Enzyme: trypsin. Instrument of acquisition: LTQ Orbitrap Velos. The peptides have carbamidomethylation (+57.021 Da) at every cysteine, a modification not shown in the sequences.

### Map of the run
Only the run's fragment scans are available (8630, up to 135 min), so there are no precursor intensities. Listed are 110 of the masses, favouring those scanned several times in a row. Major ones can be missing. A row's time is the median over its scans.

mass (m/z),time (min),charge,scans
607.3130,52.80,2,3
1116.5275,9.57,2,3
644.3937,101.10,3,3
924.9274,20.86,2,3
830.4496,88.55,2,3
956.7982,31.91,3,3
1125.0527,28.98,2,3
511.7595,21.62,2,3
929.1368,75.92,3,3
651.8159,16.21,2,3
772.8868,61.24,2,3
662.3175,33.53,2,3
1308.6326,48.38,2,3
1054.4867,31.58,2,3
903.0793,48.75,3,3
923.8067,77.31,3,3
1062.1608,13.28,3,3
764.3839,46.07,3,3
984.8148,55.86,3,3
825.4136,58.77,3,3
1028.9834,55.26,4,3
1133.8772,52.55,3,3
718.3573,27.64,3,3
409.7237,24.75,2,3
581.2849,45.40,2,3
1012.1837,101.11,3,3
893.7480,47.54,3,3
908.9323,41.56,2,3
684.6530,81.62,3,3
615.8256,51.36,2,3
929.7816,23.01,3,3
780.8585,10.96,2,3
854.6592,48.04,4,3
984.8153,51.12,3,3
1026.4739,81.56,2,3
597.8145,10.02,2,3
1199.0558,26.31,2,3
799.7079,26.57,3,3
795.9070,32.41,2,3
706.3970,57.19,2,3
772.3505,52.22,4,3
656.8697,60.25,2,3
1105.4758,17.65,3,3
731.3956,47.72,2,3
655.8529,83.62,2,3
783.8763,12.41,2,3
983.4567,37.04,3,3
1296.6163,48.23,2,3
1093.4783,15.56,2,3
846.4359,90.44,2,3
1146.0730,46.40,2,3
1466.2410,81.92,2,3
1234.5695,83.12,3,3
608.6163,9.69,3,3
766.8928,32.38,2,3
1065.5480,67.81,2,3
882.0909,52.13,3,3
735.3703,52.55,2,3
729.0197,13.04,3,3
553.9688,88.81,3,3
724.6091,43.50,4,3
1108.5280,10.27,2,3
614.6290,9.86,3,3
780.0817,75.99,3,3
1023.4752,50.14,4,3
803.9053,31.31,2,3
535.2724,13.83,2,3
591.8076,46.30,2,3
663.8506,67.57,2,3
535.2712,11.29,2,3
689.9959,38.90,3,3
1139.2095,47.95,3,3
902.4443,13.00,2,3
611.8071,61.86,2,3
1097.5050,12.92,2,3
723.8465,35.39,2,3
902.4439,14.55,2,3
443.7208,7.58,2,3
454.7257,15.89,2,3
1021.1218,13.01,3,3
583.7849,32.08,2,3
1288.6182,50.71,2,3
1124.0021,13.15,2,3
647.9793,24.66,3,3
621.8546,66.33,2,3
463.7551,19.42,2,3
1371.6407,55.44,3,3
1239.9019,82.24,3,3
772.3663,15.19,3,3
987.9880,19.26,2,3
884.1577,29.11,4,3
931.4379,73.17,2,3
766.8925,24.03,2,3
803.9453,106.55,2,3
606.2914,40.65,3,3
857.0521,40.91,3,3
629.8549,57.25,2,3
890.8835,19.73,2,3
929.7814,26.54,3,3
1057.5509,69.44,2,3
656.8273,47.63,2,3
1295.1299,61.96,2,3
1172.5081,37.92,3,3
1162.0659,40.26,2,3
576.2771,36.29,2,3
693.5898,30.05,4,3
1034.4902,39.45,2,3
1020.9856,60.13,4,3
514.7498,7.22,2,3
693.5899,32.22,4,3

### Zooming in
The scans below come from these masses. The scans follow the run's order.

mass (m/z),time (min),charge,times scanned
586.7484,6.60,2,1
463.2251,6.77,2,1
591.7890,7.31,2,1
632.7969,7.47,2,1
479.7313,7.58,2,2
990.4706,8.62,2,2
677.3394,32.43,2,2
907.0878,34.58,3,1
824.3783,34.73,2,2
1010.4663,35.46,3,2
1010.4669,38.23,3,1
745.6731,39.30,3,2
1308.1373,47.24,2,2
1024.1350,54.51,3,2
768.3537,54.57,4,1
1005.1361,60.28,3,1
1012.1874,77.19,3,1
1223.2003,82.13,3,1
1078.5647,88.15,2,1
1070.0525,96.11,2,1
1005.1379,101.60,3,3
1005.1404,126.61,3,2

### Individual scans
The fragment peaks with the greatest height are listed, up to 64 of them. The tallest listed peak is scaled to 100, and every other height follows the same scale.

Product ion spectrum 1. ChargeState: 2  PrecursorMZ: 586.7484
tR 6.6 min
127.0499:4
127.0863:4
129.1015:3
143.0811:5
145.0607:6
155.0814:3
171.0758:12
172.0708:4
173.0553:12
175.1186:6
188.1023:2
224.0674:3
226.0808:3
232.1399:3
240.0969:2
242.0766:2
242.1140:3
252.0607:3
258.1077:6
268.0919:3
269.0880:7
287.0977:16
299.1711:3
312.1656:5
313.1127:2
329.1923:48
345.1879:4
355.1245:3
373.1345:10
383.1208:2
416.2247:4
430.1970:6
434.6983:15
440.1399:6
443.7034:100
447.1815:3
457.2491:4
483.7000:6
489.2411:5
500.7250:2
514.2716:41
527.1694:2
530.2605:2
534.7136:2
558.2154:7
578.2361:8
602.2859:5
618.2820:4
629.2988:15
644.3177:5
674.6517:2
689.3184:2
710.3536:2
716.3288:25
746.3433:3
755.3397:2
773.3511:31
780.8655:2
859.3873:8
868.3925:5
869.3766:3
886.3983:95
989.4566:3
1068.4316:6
Leading candidate: DGNP(ox)GSDGQPGR
P(correct): 90%
Annotation: 175.1186: y1+, 232.1399: y2+, 329.1923: y3+, 457.2491: y4+, 514.2716: y5+, 629.2988: y6+, 716.3288: y7+, 773.3511: y8+, 886.3983: y9+, 443.7034: y9++, 500.7250: y10++, 173.0553: b2+, 287.0977: b3+, 312.1656: y3-NH3+, 755.3397: y8-H2O+, 868.3925: y9-H2O+, 869.3766: y9-NH3+, 434.6983: y9-H2O++, 269.0880: b3-H2O+, 383.1208: b4-NH3+, 440.1399: b5-NH3+, 527.1694: b6-NH3+, 145.0607: a2+, 578.2361: prec-NH3++, 127.0863: int. PG-CO, 143.0811: int. P(ox)G-CO, 155.0814: int. PG, 171.0758: int. P(ox)G, 172.0708: int. GN, 240.0969: int. P(ox)GS-H2O, 258.1077: int. P(ox)GS, 373.1345: int. P(ox)GSD, 558.2154: int. P(ox)GSDGQ

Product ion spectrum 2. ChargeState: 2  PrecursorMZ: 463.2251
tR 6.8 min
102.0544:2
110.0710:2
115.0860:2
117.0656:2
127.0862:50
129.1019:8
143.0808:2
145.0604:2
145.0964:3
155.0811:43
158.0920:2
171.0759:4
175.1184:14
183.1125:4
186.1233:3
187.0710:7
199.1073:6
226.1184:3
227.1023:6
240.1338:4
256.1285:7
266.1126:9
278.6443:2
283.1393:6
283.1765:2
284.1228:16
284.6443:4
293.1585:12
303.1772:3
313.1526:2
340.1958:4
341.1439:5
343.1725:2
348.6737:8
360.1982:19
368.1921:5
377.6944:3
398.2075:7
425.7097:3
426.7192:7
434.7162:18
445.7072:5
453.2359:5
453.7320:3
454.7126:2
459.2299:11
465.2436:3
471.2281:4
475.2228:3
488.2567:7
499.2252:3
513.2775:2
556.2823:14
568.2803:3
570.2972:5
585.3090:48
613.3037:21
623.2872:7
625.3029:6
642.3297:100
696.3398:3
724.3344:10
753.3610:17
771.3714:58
Leading candidate: GPEGPQGQR
P(correct): 99%
Annotation: 175.1184: y1+, 303.1772: y2+, 360.1982: y3+, 488.2567: y4+, 585.3090: y5+, 293.1585: y5++, 642.3297: y6+, 771.3714: y7+, 434.7162: y8++, 155.0811: b2+, 284.1228: b3+, 341.1439: b4+, 158.0920: y1-NH3+, 343.1725: y3-NH3+, 471.2281: y4-NH3+, 568.2803: y5-NH3+, 284.6443: y5-NH3++, 625.3029: y6-NH3+, 313.1526: y6-NH3++, 753.3610: y7-H2O+, 425.7097: y8-H2O++, 266.1126: b3-H2O+, 127.0862: a2+, 256.1285: a3+, 454.7126: prec-NH3++, 187.0710: int. EG, 199.1073: int. PE-CO, 226.1184: int. PQ, 227.1023: int. PE, 283.1393: int. GPQ, 102.0544: imm. E

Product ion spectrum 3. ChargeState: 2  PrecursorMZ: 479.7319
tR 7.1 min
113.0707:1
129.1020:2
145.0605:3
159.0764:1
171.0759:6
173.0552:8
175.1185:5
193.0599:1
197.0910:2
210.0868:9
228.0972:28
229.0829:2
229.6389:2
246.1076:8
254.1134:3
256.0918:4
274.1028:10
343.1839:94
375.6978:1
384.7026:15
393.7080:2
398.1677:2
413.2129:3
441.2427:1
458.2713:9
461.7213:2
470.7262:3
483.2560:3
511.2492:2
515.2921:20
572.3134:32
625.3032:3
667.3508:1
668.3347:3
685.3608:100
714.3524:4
Leading candidate: DGTP(ox)GGP(ox)GIR
P(correct): 75%
Annotation: 175.1185: y1+, 458.2713: y4+, 515.2921: y5+, 572.3134: y6+, 685.3608: y7+, 343.1839: y7++, 393.7080: y8++, 173.0552: b2+, 274.1028: b3+, 441.2427: y4-NH3+, 668.3347: y7-NH3+, 384.7026: y8-H2O++, 413.2129: y9-H2O++, 256.0918: b3-H2O+, 145.0605: a2+, 246.1076: a3+, 470.7262: prec-H2O++, 159.0764: int. GT, 171.0759: int. P(ox)G, 228.0972: int. P(ox)GG, 398.1677: int. P(ox)GGP(ox)G, 511.2492: int. P(ox)GGP(ox)GI

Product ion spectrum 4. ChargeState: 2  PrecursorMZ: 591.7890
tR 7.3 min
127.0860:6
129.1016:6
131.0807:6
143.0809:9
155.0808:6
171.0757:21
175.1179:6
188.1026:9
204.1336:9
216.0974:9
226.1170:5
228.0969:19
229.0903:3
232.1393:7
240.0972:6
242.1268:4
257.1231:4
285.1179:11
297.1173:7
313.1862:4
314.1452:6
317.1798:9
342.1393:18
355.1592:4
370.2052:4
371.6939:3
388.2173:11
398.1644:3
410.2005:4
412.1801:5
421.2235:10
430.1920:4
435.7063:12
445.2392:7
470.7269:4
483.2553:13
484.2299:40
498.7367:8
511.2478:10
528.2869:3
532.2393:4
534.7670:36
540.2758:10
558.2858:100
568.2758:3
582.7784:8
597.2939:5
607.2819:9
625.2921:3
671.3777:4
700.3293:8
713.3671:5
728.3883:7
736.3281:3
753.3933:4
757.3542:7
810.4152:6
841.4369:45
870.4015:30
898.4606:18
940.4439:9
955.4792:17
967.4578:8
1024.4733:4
Leading candidate: GGP(ox)GGP(ox)GLP(ox)GP(ox)AGK
P(correct): 75%
Annotation: 204.1336: y2+, 388.2173: y4+, 445.2392: y5+, 558.2858: y6+, 728.3883: y8+, 841.4369: y9+, 421.2235: y9++, 898.4606: y10+, 955.4792: y11+, 534.7670: y12++, 228.0969: b3+, 285.1179: b4+, 342.1393: b5+, 625.2921: b8+, 129.1016: y1-H2O+, 370.2052: y4-H2O+, 607.2819: b8-H2O+, 257.1231: a4+, 314.1452: a5+, 597.2939: a8+, 582.7784: prec-H2O++, 143.0809: int. GP(ox)-CO, 171.0757: int. GP(ox), 355.1592: int. P(ox)GP(ox)A, 398.1644: int. P(ox)GGP(ox)G, 412.1801: int. P(ox)GP(ox)AG, 511.2478: int. P(ox)GGP(ox)GL

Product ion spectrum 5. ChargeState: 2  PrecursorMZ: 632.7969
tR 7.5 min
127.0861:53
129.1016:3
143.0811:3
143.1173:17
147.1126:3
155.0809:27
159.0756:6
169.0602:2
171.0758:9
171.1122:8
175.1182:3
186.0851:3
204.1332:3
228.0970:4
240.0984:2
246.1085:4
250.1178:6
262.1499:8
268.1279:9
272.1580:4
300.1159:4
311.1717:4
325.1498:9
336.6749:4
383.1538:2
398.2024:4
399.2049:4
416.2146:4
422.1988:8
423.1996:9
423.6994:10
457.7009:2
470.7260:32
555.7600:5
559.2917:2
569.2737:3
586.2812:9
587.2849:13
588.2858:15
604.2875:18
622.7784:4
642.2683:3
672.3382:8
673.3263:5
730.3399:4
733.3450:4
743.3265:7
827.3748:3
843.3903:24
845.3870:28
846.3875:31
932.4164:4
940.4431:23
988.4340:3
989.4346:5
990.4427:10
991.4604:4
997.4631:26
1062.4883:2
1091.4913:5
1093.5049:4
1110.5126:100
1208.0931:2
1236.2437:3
Leading candidate: GPP(ox)GPP(ox)GPQGESR
P(correct): 90%
Annotation: 175.1182: y1+, 262.1499: y2+, 673.3263: y6+, 730.3399: y7+, 843.3903: y8+, 940.4431: y9+, 470.7260: y9++, 997.4631: y10+, 1110.5126: y11+, 555.7600: y11++, 604.2875: y12++, 155.0809: b2+, 268.1279: b3+, 325.1498: b4+, 422.1988: b5+, 250.1178: b3-H2O+, 127.0861: a2+, 143.0811: int. P(ox)G-CO, 171.0758: int. P(ox)G, 186.0851: int. QG

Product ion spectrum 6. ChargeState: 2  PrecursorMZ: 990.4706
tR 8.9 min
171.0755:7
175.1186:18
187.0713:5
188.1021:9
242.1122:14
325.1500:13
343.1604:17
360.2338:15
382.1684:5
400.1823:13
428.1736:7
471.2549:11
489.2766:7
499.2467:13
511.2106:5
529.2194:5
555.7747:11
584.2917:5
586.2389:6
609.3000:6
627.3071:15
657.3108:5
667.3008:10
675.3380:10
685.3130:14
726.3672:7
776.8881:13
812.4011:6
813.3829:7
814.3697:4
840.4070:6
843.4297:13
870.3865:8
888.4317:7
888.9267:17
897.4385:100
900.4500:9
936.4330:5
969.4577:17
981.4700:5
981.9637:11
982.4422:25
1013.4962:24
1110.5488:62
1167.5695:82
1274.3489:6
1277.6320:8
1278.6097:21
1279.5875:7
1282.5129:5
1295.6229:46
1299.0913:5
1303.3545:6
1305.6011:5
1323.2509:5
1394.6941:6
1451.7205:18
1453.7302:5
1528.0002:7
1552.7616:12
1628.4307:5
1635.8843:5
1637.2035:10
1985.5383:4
Leading candidate: GEP(ox)GATGVQGPP(ox)GPAGEEGKR
P(correct): 75%
Annotation: 175.1186: y1+, 360.2338: y3+, 489.2766: y4+, 675.3380: y6+, 843.4297: y8+, 900.4500: y9+, 1013.4962: y10+, 1110.5488: y11+, 555.7747: y11++, 1167.5695: y12+, 584.2917: y12++, 1295.6229: y13+, 1394.6941: y14+, 1451.7205: y15+, 726.3672: y15++, 1552.7616: y16+, 776.8881: y16++, 812.4011: y17++, 897.4385: y19++, 187.0713: b2+, 428.1736: b5+, 529.2194: b6+, 586.2389: b7+, 685.3130: b8+, 870.3865: b10+, 1305.6011: b15+, 1277.6320: y13-H2O+, 1278.6097: y13-NH3+, 888.4317: y19-H2O++, 888.9267: y19-NH3++, 511.2106: b6-H2O+, 667.3008: b8-H2O+, 400.1823: a5+, 981.4700: prec-H2O++, 981.9637: prec-NH3++, 171.0755: int. P(ox)G, 242.1122: int. P(ox)GA, 325.1500: int. GPP(ox)G, 343.1604: int. P(ox)GAT, 499.2467: int. P(ox)GATGV

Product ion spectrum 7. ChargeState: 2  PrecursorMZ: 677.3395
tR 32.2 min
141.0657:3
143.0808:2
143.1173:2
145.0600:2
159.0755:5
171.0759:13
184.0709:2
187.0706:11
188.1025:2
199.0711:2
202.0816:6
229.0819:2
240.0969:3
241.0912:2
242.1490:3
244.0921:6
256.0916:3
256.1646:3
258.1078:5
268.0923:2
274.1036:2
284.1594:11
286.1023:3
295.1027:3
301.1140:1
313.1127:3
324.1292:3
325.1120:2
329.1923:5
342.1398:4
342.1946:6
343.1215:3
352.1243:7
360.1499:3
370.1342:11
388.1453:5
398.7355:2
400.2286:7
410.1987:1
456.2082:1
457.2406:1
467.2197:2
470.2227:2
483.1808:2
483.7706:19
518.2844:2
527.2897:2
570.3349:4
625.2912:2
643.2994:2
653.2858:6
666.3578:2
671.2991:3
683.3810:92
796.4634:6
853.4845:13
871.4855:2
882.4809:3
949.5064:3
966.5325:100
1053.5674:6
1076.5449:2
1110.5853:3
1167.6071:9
Leading candidate: GEGGSP(ox)GLP(ox)GIAGPR
P(correct): 90%
Annotation: 329.1923: y3+, 400.2286: y4+, 570.3349: y6+, 683.3810: y7+, 342.1946: y7++, 796.4634: y8+, 398.7355: y8++, 853.4845: y9+, 966.5325: y10+, 483.7706: y10++, 1053.5674: y11+, 527.2897: y11++, 1110.5853: y12+, 1167.6071: y13+, 187.0706: b2+, 244.0921: b3+, 301.1140: b4+, 388.1453: b5+, 671.2991: b8+, 666.3578: y7-NH3+, 949.5064: y10-NH3+, 518.2844: y11-H2O++, 370.1342: b5-H2O+, 483.1808: b6-H2O+, 653.2858: b8-H2O+, 159.0755: a2+, 360.1499: a5+, 643.2994: a8+, 143.0808: int. P(ox)G-CO, 145.0600: int. GS, 171.0759: int. P(ox)G, 184.0709: int. GGS-H2O, 202.0816: int. GGS, 240.0969: int. GSP(ox)-H2O, 242.1490: int. GIA, 258.1078: int. GSP(ox), 284.1594: int. P(ox)GL

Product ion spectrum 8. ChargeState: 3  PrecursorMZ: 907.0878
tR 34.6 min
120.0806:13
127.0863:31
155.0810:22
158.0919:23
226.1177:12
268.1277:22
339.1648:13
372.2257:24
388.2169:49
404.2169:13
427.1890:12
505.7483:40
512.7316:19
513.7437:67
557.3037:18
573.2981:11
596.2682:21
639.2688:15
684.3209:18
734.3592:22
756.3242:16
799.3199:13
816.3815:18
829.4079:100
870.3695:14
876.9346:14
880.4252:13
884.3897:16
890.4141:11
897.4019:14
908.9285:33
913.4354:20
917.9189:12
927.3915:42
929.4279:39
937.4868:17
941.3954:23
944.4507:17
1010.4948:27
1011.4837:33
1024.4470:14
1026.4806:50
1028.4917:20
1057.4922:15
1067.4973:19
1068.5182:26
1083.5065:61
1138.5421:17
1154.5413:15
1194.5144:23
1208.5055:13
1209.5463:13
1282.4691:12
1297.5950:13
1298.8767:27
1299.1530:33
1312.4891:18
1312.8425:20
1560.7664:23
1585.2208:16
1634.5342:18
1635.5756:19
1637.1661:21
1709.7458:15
Leading candidate: GAP(ox)GDRGEP(ox)GPP(ox)GPAGFAGPP(ox)GADGQP(ox)GAK
P(correct): 15%
Close rivals: GAP(ox)GDRGEPGP(ox)P(ox)GPAGFAGPP(ox)GADGQP(ox)GAK - 10%; GAP(ox)GDRGEPGPP(ox)GP(ox)AGFAGPP(ox)GADGQP(ox)GAK - 10%
Annotation (top candidate): 388.2169: y4+, 573.2981: y6+, 816.3815: y9+, 929.4279: y10+, 1026.4806: y11+, 513.7437: y11++, 1083.5065: y12+, 1154.5413: y13+, 756.3242: b8+, 226.1177: int. GPA, 268.1277: int. P(ox)GP, 339.1648: int. P(ox)GPA, 120.0806: imm. F

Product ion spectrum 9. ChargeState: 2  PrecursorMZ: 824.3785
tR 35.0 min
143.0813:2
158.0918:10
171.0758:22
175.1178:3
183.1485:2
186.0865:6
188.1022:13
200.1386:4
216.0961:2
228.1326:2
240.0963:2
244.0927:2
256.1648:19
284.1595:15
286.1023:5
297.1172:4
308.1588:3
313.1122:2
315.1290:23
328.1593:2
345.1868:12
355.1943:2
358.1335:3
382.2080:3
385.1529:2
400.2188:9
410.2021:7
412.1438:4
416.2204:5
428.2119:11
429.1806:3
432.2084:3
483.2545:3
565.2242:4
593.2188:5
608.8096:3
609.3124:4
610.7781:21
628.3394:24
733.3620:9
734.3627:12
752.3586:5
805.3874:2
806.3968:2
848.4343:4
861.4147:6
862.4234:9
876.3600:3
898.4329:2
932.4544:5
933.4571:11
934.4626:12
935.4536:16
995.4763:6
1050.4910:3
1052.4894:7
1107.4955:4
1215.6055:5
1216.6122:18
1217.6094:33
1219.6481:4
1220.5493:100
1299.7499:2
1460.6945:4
Leading candidate: GSP(ox)GIP(ox)GDSGYP(ox)GLP(ox)GR
P(correct): 75%
Annotation: 175.1178: y1+, 345.1868: y3+, 628.3394: y6+, 935.4536: y9+, 1107.4955: y11+, 1220.5493: y12+, 610.7781: y12++, 752.3586: y15++, 315.1290: b4+, 428.2119: b5+, 158.0918: y1-NH3+, 328.1593: y3-NH3+, 240.0963: b3-H2O+, 297.1172: b4-H2O+, 410.2021: b5-H2O+, 400.2188: a5+, 143.0813: int. P(ox)G-CO, 171.0758: int. P(ox)G, 284.1595: int. P(ox)GI, 286.1023: int. P(ox)GD, 593.2188: int. P(ox)GDSGY

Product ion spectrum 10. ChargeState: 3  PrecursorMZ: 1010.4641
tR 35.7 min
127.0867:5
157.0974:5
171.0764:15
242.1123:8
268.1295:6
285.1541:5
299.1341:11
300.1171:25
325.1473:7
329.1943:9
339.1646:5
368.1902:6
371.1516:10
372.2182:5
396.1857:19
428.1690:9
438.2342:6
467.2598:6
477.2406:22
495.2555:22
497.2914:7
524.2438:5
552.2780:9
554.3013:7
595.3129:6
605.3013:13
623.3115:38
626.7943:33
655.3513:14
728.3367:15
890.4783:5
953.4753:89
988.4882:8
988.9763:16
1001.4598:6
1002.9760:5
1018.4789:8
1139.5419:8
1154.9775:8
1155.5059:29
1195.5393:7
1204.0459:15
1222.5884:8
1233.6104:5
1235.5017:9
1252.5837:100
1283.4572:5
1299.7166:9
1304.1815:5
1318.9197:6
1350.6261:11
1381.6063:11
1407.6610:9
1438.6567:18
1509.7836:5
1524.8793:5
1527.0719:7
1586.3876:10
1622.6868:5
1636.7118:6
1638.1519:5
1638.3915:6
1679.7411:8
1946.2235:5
Leading candidate: GPP(ox)GAVGAP(ox)GPQGFQGP(ox)AGEP(ox)GEP(ox)GQTGPAGPR
P(correct): 40%
Close rivals: GP(ox)PGAVGAP(ox)GPQGFQGP(ox)AGEP(ox)GEP(ox)GQTGPAGPR - 20%; GPP(ox)GAVGAPGP(ox)QGFQGP(ox)AGEP(ox)GEP(ox)GQTGPAGPR - 10%
Annotation (top candidate): 329.1943: y3+, 497.2914: y5+, 554.3013: y6+, 655.3513: y7+, 953.4753: y10+, 477.2406: y10++, 1139.5419: y12+, 1252.5837: y13+, 626.7943: y13++, 1438.6567: y15+, 1679.7411: y18+, 1204.0459: y25++, 268.1295: b3+, 325.1473: b4+, 396.1857: b5+, 495.2555: b6+, 552.2780: b7+, 623.3115: b8+, 1018.4789: b12+, 1222.5884: b14+, 1350.6261: b15+, 1407.6610: b16+, 1195.5393: y25-NH3++, 605.3013: b8-H2O+, 1001.4598: b12-NH3+, 127.0867: a2+, 368.1902: a5+, 467.2598: a6+, 157.0974: int. VG, 171.0764: int. P(ox)G, 242.1123: int. P(ox)GA, 285.1541: int. GAVG, 299.1341: int. QGP(ox), 300.1171: int. GEP(ox), 339.1646: int. PP(ox)GA, 371.1516: int. P(ox)AGE, 438.2342: int. PP(ox)GAV

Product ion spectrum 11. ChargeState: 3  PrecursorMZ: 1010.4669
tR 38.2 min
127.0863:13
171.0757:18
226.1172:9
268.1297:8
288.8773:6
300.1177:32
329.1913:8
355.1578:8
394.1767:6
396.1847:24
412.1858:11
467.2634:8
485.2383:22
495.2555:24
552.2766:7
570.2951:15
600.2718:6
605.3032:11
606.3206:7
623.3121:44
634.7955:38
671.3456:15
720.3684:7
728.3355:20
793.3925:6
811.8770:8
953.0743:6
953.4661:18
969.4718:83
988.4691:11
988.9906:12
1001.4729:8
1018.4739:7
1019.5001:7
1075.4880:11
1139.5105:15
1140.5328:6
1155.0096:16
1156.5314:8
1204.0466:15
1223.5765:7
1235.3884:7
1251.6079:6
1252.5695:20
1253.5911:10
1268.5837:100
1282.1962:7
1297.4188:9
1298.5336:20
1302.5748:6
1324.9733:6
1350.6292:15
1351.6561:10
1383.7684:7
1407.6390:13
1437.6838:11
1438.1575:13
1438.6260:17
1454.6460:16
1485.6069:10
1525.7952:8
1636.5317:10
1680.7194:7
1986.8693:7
Leading candidate: GPP(ox)GAVGAP(ox)GPQGFQGPAGEP(ox)GEP(ox)GQTGP(ox)AGPR
P(correct): 30%
Close rivals: GP(ox)PGAVGAP(ox)GPQGFQGPAGEP(ox)GEP(ox)GQTGP(ox)AGPR - 5%
Annotation (top candidate): 329.1913: y3+, 570.2951: y6+, 671.3456: y7+, 969.4718: y10+, 485.2383: y10++, 1268.5837: y13+, 634.7955: y13++, 1454.6460: y15+, 811.8770: y17++, 1204.0466: y25++, 1438.1575: y31++, 268.1297: b3+, 396.1847: b5+, 495.2555: b6+, 552.2766: b7+, 623.3121: b8+, 793.3925: b10+, 1350.6292: b15+, 1407.6390: b16+, 605.3032: b8-H2O+, 1001.4729: b12-NH3+, 127.0863: a2+, 467.2634: a6+, 171.0757: int. P(ox)G, 226.1172: int. PQ, 300.1177: int. GEP(ox), 355.1578: int. PAGE, 600.2718: int. P(ox)GPQGF

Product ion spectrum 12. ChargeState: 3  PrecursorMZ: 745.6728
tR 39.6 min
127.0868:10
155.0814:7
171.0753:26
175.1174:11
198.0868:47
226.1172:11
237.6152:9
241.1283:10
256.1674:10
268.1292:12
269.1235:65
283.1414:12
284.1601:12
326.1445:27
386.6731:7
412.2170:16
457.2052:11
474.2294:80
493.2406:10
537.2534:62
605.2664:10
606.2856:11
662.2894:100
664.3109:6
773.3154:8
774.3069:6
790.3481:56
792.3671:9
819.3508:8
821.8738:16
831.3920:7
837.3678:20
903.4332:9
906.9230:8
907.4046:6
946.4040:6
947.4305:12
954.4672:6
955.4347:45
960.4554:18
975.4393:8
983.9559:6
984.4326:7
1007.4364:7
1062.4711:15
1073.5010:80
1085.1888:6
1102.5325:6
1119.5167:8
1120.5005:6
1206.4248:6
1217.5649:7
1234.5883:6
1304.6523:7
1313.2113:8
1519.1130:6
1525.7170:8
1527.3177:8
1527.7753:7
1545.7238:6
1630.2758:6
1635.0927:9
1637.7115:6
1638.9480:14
Leading candidate: GAAGP(ox)DGPP(ox)GAQGPP(ox)GLQGMP(ox)GER
P(correct): 10%
Close rivals: GAAGPDGP(ox)P(ox)GAQGPP(ox)GLQGMP(ox)GER - 10%; GAAGPDGPP(ox)GAQGP(ox)P(ox)GLQGMP(ox)GER - 10%
Annotation (top candidate): 175.1174: y1+, 474.2294: y4+, 237.6152: y4++, 605.2664: y5+, 662.2894: y6+, 790.3481: y7+, 903.4332: y8+, 960.4554: y9+, 1073.5010: y10+, 537.2534: y10++, 457.2052: y4-NH3+, 773.3154: y7-NH3+, 386.6731: y7-H2O++, 127.0868: int. GP-CO, 155.0814: int. GP, 171.0753: int. GP(ox), 268.1292: int. GPP(ox), 283.1414: int. QGP, 284.1601: int. P(ox)GL, 412.2170: int. P(ox)GLQ

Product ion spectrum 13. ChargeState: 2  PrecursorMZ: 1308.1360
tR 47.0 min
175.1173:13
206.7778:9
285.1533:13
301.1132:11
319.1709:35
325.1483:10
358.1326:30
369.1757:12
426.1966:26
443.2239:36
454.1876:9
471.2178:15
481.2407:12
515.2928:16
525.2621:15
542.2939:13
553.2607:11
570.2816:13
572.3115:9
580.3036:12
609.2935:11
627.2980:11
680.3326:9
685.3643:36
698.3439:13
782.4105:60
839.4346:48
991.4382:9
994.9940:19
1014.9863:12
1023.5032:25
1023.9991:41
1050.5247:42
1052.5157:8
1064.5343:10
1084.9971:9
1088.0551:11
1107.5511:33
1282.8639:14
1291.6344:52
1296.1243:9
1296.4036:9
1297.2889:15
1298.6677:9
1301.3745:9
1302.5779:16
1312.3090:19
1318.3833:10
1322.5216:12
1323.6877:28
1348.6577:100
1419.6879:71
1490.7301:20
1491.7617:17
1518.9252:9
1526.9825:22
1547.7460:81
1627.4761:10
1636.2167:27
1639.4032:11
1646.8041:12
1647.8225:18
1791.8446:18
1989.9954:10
Leading candidate: GENGIVGPTGSVGAAGPSGPNGPP(ox)GPVGSR
P(correct): 90%
Annotation: 175.1173: y1+, 319.1709: y3+, 515.2928: y5+, 572.3115: y6+, 685.3643: y7+, 782.4105: y8+, 839.4346: y9+, 1050.5247: y11+, 1107.5511: y12+, 1291.6344: y14+, 1348.6577: y15+, 1419.6879: y16+, 1490.7301: y17+, 1547.7460: y18+, 1646.8041: y19+, 994.9940: y23++, 1023.5032: y24++, 301.1132: b3+, 358.1326: b4+, 471.2178: b5+, 570.2816: b6+, 627.2980: b7+, 1014.9863: y24-NH3++, 1064.5343: y25-NH3++, 454.1876: b5-NH3+, 553.2607: b6-NH3+, 609.2935: b7-H2O+, 443.2239: a5+, 542.2939: a6+, 285.1533: int. NGI, 325.1483: int. GPP(ox)G, 1023.9991: y24++ isotope

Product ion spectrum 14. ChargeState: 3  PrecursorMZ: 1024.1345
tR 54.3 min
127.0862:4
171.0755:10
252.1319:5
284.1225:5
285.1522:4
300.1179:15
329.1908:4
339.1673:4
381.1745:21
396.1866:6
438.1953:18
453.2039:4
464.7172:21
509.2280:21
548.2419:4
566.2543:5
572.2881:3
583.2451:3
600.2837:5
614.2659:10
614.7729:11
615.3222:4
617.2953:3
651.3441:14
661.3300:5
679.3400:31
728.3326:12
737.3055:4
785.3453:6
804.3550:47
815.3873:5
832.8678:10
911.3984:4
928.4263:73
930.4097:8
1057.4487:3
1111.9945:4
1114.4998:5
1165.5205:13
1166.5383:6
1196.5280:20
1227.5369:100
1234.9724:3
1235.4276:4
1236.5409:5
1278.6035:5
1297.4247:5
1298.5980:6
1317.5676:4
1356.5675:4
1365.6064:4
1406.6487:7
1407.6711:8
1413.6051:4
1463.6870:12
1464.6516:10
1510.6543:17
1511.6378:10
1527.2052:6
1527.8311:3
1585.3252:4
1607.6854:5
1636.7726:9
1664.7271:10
Leading candidate: GLP(ox)GPP(ox)GAP(ox)GPQGFQGPPGEP(ox)GEP(ox)GGSGPMGPR
P(correct): 35%
Annotation: 329.1908: y3+, 815.3873: y9+, 928.4263: y10+, 464.7172: y10++, 1114.4998: y12+, 1227.5369: y13+, 614.2659: y13++, 1356.5675: y14+, 1413.6051: y15+, 1510.6543: y16+, 804.3550: y17++, 1664.7271: y18+, 832.8678: y18++, 1196.5280: y25++, 1365.6064: y29++, 679.3400: b8+, 1278.6035: b14+, 1463.6870: b16+, 911.3984: y10-NH3+, 661.3300: b8-H2O+, 651.3441: a8+, 171.0755: int. P(ox)G, 252.1319: int. GPP, 284.1225: int. PGE, 300.1179: int. GEP(ox), 339.1673: int. PP(ox)GA, 381.1745: int. P(ox)GPP(ox), 396.1866: int. P(ox)GPQ, 438.1953: int. P(ox)GPP(ox)G, 453.2039: int. P(ox)GPQG, 614.7729: y13++ isotope

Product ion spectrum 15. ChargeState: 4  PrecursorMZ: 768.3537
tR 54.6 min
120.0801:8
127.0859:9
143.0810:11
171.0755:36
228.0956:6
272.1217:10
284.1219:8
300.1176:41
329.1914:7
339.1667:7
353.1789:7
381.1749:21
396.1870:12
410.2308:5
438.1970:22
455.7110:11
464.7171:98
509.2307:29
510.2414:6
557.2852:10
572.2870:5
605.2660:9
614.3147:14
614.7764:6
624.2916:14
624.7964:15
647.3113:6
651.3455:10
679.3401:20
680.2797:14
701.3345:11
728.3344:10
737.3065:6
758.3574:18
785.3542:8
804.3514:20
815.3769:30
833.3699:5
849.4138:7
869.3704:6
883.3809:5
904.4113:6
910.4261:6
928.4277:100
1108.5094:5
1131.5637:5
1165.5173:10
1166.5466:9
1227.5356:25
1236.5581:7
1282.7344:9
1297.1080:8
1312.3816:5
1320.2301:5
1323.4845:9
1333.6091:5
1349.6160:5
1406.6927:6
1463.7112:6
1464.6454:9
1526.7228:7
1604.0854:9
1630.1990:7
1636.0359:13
Leading candidate: GLP(ox)GPP(ox)GAP(ox)GPQGFQGPPGEP(ox)GEP(ox)GGSGPMGPR
P(correct): 35%
Annotation: 329.1914: y3+, 557.2852: y5+, 614.3147: y6+, 701.3345: y7+, 758.3574: y8+, 815.3769: y9+, 928.4277: y10+, 464.7171: y10++, 1227.5356: y13+, 804.3514: y17++, 679.3401: b8+, 849.4138: b10+, 1131.5637: b13+, 1406.6927: b15+, 1463.7112: b16+, 910.4261: y10-H2O+, 455.7110: y10-H2O++, 605.2660: y13-H2O++, 651.3455: a8+, 143.0810: int. P(ox)G-CO, 171.0755: int. P(ox)G, 228.0956: int. P(ox)GG, 284.1219: int. PGE, 300.1176: int. GEP(ox), 339.1667: int. PP(ox)GA, 381.1749: int. P(ox)GPP(ox), 396.1870: int. P(ox)GPQ, 438.1970: int. P(ox)GPP(ox)G, 509.2307: int. P(ox)GPP(ox)GA, 120.0801: imm. F

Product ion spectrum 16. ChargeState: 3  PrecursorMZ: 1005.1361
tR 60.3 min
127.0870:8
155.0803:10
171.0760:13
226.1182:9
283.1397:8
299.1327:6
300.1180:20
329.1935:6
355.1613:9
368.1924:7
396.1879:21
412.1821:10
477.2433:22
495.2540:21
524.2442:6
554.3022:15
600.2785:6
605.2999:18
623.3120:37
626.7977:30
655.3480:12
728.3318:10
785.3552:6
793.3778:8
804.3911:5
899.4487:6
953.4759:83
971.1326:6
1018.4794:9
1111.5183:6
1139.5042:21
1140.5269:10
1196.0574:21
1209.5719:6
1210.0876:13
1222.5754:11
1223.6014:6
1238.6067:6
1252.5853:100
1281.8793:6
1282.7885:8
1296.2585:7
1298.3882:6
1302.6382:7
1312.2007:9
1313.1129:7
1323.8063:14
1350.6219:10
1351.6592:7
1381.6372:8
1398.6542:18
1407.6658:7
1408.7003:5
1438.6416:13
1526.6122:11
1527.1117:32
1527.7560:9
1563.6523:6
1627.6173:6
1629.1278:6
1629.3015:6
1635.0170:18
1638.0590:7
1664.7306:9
Leading candidate: unassigned

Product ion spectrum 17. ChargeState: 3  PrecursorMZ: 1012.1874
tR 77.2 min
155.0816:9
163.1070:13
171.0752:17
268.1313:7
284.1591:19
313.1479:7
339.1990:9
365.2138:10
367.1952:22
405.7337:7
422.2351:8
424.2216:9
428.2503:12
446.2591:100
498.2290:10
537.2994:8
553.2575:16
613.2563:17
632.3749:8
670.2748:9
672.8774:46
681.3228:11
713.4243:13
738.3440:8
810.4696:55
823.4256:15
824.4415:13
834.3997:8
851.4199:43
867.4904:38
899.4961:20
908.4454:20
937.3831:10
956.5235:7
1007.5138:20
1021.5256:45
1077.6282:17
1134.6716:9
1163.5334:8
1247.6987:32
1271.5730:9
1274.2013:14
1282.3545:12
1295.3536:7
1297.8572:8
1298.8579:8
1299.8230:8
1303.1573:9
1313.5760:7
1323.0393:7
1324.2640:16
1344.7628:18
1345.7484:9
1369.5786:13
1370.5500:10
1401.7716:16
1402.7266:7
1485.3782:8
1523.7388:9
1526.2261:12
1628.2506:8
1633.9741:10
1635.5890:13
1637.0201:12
Leading candidate: GIP(ox)GPVGEQGLP(ox)GAAGQDGPP(ox)GPLGPP(ox)GLP(ox)GLK
P(correct): 35%
Annotation: 713.4243: y7+, 810.4696: y8+, 405.7337: y8++, 867.4904: y9+, 1077.6282: y11+, 1247.6987: y13+, 1344.7628: y14+, 672.8774: y14++, 1401.7716: y15+, 1007.5138: y22++, 284.1591: b3+, 537.2994: b6+, 851.4199: b9+, 908.4454: b10+, 1021.5256: b11+, 834.3997: b9-NH3+, 823.4256: a9+, 155.0816: int. GP, 171.0752: int. P(ox)G, 313.1479: int. P(ox)GAA, 367.1952: int. P(ox)GPV, 498.2290: int. P(ox)GAAGQ, 553.2575: int. P(ox)GPVGE

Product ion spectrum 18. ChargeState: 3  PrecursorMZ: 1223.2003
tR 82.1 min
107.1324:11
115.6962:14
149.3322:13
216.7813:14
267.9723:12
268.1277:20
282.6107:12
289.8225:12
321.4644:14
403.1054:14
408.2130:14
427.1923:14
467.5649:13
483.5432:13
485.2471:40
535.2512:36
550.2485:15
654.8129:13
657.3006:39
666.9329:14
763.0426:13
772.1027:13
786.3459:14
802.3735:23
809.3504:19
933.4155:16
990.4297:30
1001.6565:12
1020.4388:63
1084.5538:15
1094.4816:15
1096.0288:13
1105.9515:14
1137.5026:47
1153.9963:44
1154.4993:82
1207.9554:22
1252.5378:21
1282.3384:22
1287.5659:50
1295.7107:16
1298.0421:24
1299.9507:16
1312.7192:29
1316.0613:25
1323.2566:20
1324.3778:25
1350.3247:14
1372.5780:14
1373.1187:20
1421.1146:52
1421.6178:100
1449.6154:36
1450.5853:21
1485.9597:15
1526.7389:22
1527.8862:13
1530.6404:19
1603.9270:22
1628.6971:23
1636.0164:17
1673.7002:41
Leading candidate: GSQGSQGPAGPP(ox)GPP(ox)GPP(ox)GPP(ox)GVSGGGYDFGFEGDFYR
P(correct): 30%
Annotation: 485.2471: y3+, 657.3006: y5+, 786.3459: y6+, 933.4155: y7+, 990.4297: y8+, 1137.5026: y9+, 1252.5378: y10+, 1673.7002: y15+, 1020.4388: y19++, 1153.9963: y22++, 1287.5659: y25++, 1316.0613: y26++, 1372.5780: y27++, 1421.1146: y28++, 1449.6154: y29++, 1094.4816: b13+, 809.3504: b10-H2O+, 268.1277: int. GPP(ox), 535.2512: int. PP(ox)GPP(ox)G, 1154.4993: y22++ isotope, 1421.6178: y28++ isotope

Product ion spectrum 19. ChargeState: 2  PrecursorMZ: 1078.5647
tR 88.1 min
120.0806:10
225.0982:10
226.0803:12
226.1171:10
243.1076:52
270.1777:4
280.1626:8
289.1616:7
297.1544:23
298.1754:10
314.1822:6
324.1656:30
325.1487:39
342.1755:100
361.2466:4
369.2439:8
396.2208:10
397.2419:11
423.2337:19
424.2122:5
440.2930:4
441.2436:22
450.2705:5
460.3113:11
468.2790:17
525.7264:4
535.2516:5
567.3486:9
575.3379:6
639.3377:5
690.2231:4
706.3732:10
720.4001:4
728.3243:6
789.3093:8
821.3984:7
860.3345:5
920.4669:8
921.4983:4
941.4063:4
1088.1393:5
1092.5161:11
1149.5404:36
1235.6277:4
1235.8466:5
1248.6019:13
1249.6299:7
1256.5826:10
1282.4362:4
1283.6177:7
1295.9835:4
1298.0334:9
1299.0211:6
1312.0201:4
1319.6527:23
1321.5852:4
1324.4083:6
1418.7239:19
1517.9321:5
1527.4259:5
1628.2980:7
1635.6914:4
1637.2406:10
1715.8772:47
Leading candidate: QNVVPTVVAVGGDVDMDVLTK
P(correct): 99%
Annotation: 361.2466: y3+, 460.3113: y4+, 575.3379: y5+, 706.3732: y6+, 821.3984: y7+, 920.4669: y8+, 1092.5161: y10+, 1149.5404: y11+, 1248.6019: y12+, 1319.6527: y13+, 1418.7239: y14+, 1715.8772: y17+, 243.1076: b2+, 342.1755: b3+, 441.2436: b4+, 639.3377: b6+, 225.0982: b2-H2O+, 226.0803: b2-NH3+, 324.1656: b3-H2O+, 325.1487: b3-NH3+, 423.2337: b4-H2O+, 424.2122: b4-NH3+, 720.4001: b7-H2O+, 314.1822: a3+, 270.1777: int. VVA, 280.1626: int. VPT-H2O, 298.1754: int. VPT, 397.2419: int. VVPT, 468.2790: int. PTVVA, 567.3486: int. PTVVAV

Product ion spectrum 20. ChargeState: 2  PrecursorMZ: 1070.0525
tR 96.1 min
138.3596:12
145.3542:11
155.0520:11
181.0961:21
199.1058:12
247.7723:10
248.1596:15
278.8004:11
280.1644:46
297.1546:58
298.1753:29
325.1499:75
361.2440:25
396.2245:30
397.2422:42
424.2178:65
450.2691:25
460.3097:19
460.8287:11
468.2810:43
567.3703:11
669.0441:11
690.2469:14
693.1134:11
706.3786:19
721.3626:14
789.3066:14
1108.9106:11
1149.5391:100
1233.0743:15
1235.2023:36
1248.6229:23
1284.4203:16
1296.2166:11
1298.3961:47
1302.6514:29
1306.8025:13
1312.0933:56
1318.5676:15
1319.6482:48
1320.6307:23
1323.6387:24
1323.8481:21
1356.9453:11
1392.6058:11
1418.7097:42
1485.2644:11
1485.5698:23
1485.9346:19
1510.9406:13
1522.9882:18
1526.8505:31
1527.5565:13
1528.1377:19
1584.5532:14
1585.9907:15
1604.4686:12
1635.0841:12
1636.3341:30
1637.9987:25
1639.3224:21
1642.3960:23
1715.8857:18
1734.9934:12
Against scan 19, the neutral mass is about 17.02 Da lighter. The peaks in common include that scan's y3+, y4+, y6+, y11+, y13+, y14+ and y17+. Shifted by that mass: that scan's b3+ to 325.1499, b4+ to 424.2178.
Leading candidate: (pyro)-QNVVPTVVAVGGDVDMDVLTK
P(correct): 99%
Annotation: 248.1596: y2+, 361.2440: y3+, 460.3097: y4+, 706.3786: y6+, 1149.5391: y11+, 1319.6482: y13+, 1418.7097: y14+, 1715.8857: y17+, 325.1499: b3+, 424.2178: b4+, 297.1546: a3+, 396.2245: a4+, 280.1644: int. VPT-H2O, 298.1753: int. VPT, 397.2422: int. VVPT, 468.2810: int. PTVVA

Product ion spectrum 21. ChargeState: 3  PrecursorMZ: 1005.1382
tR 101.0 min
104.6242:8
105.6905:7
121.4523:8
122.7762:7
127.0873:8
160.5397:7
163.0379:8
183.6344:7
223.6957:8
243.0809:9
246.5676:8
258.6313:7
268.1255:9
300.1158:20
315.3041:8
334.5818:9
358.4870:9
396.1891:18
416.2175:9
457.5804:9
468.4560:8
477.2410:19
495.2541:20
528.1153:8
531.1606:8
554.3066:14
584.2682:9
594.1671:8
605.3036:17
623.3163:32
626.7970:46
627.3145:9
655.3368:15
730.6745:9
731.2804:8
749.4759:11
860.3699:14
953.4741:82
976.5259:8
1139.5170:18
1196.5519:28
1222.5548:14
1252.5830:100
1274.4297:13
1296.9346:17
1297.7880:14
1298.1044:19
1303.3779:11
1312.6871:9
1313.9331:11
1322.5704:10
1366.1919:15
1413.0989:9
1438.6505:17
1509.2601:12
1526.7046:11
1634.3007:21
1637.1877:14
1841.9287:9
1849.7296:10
Leading candidate: GPP(ox)GAVGAP(ox)GPQGFQGPAGEP(ox)GEP(ox)GQTGPAGPR
P(correct): 35%
Annotation: 554.3066: y6+, 953.4741: y10+, 477.2410: y10++, 1252.5830: y13+, 626.7970: y13++, 1438.6505: y15+, 1139.5170: y24++, 268.1255: b3+, 396.1891: b5+, 495.2541: b6+, 623.3163: b8+, 1222.5548: y26-H2O++, 605.3036: b8-H2O+, 127.0873: a2+, 300.1158: int. GEP(ox)

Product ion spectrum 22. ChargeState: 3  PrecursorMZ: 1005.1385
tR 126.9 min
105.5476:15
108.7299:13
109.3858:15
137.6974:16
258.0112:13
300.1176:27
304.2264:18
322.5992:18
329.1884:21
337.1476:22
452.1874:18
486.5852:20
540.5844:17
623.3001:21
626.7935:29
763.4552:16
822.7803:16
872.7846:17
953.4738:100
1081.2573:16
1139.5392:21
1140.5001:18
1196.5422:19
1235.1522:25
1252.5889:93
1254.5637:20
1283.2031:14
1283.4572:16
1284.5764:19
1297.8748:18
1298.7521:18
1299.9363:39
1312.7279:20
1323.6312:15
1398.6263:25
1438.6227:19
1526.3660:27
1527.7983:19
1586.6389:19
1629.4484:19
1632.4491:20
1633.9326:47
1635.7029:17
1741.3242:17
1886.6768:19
Leading candidate: GPP(ox)GAVGAP(ox)GPQGFQGPAGEP(ox)GEP(ox)GQTGPAGPR
P(correct): 30%
Annotation: 329.1884: y3+, 953.4738: y10+, 1139.5392: y12+, 1252.5889: y13+, 626.7935: y13++, 1438.6227: y15+, 623.3001: b8+, 300.1176: int. GEP(ox)

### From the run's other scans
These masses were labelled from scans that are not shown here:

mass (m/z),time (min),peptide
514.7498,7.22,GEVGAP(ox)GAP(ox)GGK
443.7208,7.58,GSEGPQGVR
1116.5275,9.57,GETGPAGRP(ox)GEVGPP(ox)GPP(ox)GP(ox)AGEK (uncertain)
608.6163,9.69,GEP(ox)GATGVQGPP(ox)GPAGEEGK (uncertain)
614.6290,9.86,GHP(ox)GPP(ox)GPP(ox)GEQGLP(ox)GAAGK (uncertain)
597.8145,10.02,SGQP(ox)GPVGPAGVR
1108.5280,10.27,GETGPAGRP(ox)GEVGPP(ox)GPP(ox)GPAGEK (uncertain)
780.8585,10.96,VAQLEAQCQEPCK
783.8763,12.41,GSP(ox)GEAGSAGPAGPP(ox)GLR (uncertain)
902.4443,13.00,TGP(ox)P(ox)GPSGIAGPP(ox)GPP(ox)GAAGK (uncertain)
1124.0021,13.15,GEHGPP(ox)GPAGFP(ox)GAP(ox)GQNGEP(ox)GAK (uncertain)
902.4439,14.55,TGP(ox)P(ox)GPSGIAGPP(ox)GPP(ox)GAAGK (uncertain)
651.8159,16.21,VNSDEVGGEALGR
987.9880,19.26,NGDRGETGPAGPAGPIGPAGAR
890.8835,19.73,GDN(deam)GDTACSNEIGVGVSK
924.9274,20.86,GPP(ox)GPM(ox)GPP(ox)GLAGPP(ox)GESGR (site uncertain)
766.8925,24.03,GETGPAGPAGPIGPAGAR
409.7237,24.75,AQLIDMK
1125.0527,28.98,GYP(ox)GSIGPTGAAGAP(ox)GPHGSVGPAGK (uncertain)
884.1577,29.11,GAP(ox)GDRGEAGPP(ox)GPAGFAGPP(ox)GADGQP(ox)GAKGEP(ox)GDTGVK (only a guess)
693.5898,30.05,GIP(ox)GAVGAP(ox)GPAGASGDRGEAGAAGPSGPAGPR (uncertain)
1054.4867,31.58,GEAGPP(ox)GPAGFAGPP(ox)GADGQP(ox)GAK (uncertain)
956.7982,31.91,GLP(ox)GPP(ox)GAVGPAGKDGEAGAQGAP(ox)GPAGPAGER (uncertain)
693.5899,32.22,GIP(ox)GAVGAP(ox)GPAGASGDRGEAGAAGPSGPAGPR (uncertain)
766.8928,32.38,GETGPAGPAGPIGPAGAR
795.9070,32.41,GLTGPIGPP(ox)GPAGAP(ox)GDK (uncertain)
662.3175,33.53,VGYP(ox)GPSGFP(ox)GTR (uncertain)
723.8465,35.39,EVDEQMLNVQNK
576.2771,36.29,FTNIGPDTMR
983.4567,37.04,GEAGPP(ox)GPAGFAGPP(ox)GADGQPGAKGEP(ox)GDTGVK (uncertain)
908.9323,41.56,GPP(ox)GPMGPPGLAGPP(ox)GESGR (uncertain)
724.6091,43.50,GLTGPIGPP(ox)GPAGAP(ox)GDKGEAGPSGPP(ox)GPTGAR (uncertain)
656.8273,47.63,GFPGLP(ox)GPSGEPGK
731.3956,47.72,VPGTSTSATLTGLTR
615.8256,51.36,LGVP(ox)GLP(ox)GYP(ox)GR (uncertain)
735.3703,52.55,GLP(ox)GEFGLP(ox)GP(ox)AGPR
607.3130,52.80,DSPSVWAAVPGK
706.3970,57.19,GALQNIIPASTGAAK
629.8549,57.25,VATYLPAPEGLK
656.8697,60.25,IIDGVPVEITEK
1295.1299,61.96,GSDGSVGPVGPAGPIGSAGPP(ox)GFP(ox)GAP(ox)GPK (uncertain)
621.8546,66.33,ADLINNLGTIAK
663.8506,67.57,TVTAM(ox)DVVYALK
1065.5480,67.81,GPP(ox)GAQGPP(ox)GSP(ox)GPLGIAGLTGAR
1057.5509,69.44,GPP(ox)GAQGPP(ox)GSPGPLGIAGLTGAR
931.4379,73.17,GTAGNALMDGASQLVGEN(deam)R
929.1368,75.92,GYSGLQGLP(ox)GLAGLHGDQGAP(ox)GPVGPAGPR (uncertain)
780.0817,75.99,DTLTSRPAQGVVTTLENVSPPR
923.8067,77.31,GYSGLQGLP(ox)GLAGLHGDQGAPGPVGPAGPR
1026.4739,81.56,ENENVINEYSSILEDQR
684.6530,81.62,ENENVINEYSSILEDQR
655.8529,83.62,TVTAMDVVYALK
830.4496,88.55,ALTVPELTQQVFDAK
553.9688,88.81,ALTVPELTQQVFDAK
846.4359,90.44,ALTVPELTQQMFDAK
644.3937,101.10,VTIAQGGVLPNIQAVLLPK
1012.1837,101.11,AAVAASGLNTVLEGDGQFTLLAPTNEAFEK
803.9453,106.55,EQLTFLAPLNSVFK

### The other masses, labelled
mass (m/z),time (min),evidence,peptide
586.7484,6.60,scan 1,DGNP(ox)GSDGQPGR
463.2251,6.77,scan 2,GPEGPQGQR
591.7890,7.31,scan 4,GGP(ox)GGP(ox)GLP(ox)GP(ox)AGK (uncertain)
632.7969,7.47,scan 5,GPP(ox)GPP(ox)GPQGESR
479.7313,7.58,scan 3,DGTP(ox)GGP(ox)GIR (uncertain)
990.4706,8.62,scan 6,GEP(ox)GATGVQGPP(ox)GPAGEEGKR (uncertain)
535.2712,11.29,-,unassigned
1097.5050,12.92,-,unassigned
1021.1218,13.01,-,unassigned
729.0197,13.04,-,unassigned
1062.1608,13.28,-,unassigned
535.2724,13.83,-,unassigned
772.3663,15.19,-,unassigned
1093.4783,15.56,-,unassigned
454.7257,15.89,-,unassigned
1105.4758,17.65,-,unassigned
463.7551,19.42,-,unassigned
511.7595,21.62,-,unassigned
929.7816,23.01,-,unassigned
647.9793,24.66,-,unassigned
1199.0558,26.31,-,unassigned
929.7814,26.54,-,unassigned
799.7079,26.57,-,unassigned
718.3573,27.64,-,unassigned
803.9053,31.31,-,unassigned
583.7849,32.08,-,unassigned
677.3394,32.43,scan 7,GEGGSP(ox)GLP(ox)GIAGPR
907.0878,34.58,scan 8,GAP(ox)GDRGEP(ox)GPP(ox)GPAGFAGPP(ox)GADGQP(ox)GAK (only a guess)
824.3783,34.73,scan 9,GSP(ox)GIP(ox)GDSGYP(ox)GLP(ox)GR (uncertain)
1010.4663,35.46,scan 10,GPP(ox)GAVGAP(ox)GPQGFQGP(ox)AGEP(ox)GEP(ox)GQTGPAGPR (only a guess)
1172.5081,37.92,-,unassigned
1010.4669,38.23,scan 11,GPP(ox)GAVGAP(ox)GPQGFQGPAGEP(ox)GEP(ox)GQTGP(ox)AGPR (only a guess)
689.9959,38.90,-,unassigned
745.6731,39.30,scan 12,GAAGP(ox)DGPP(ox)GAQGPP(ox)GLQGMP(ox)GER (only a guess)
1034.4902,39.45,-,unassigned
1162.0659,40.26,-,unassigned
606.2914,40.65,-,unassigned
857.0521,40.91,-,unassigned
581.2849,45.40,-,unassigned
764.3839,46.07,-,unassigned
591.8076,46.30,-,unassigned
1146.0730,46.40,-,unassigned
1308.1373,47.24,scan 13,GENGIVGPTGSVGAAGPSGPNGPP(ox)GPVGSR
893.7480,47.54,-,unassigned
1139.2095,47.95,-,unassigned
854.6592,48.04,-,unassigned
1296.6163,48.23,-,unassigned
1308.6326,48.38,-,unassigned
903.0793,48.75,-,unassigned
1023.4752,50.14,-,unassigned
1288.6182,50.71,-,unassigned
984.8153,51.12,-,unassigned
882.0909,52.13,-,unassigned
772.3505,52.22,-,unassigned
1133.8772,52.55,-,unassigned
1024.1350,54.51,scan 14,GLP(ox)GPP(ox)GAP(ox)GPQGFQGPPGEP(ox)GEP(ox)GGSGPMGPR (only a guess)
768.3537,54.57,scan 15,GLP(ox)GPP(ox)GAP(ox)GPQGFQGPPGEP(ox)GEP(ox)GGSGPMGPR (only a guess)
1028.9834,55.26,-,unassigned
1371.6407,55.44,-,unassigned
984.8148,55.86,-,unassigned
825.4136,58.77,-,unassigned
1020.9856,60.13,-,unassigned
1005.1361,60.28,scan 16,unassigned
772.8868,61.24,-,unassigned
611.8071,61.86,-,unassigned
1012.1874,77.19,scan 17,GIP(ox)GPVGEQGLP(ox)GAAGQDGPP(ox)GPLGPP(ox)GLP(ox)GLK (only a guess)
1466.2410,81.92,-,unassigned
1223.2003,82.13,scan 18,GSQGSQGPAGPP(ox)GPP(ox)GPP(ox)GPP(ox)GVSGGGYDFGFEGDFYR (only a guess)
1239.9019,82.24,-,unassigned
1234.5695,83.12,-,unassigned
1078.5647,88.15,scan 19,QNVVPTVVAVGGDVDMDVLTK
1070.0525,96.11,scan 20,(pyro)-QNVVPTVVAVGGDVDMDVLTK
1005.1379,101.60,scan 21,GPP(ox)GAVGAP(ox)GPQGFQGPAGEP(ox)GEP(ox)GQTGPAGPR (only a guess)
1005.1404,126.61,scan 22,GPP(ox)GAVGAP(ox)GPQGFQGPAGEP(ox)GEP(ox)GQTGPAGPR (only a guess)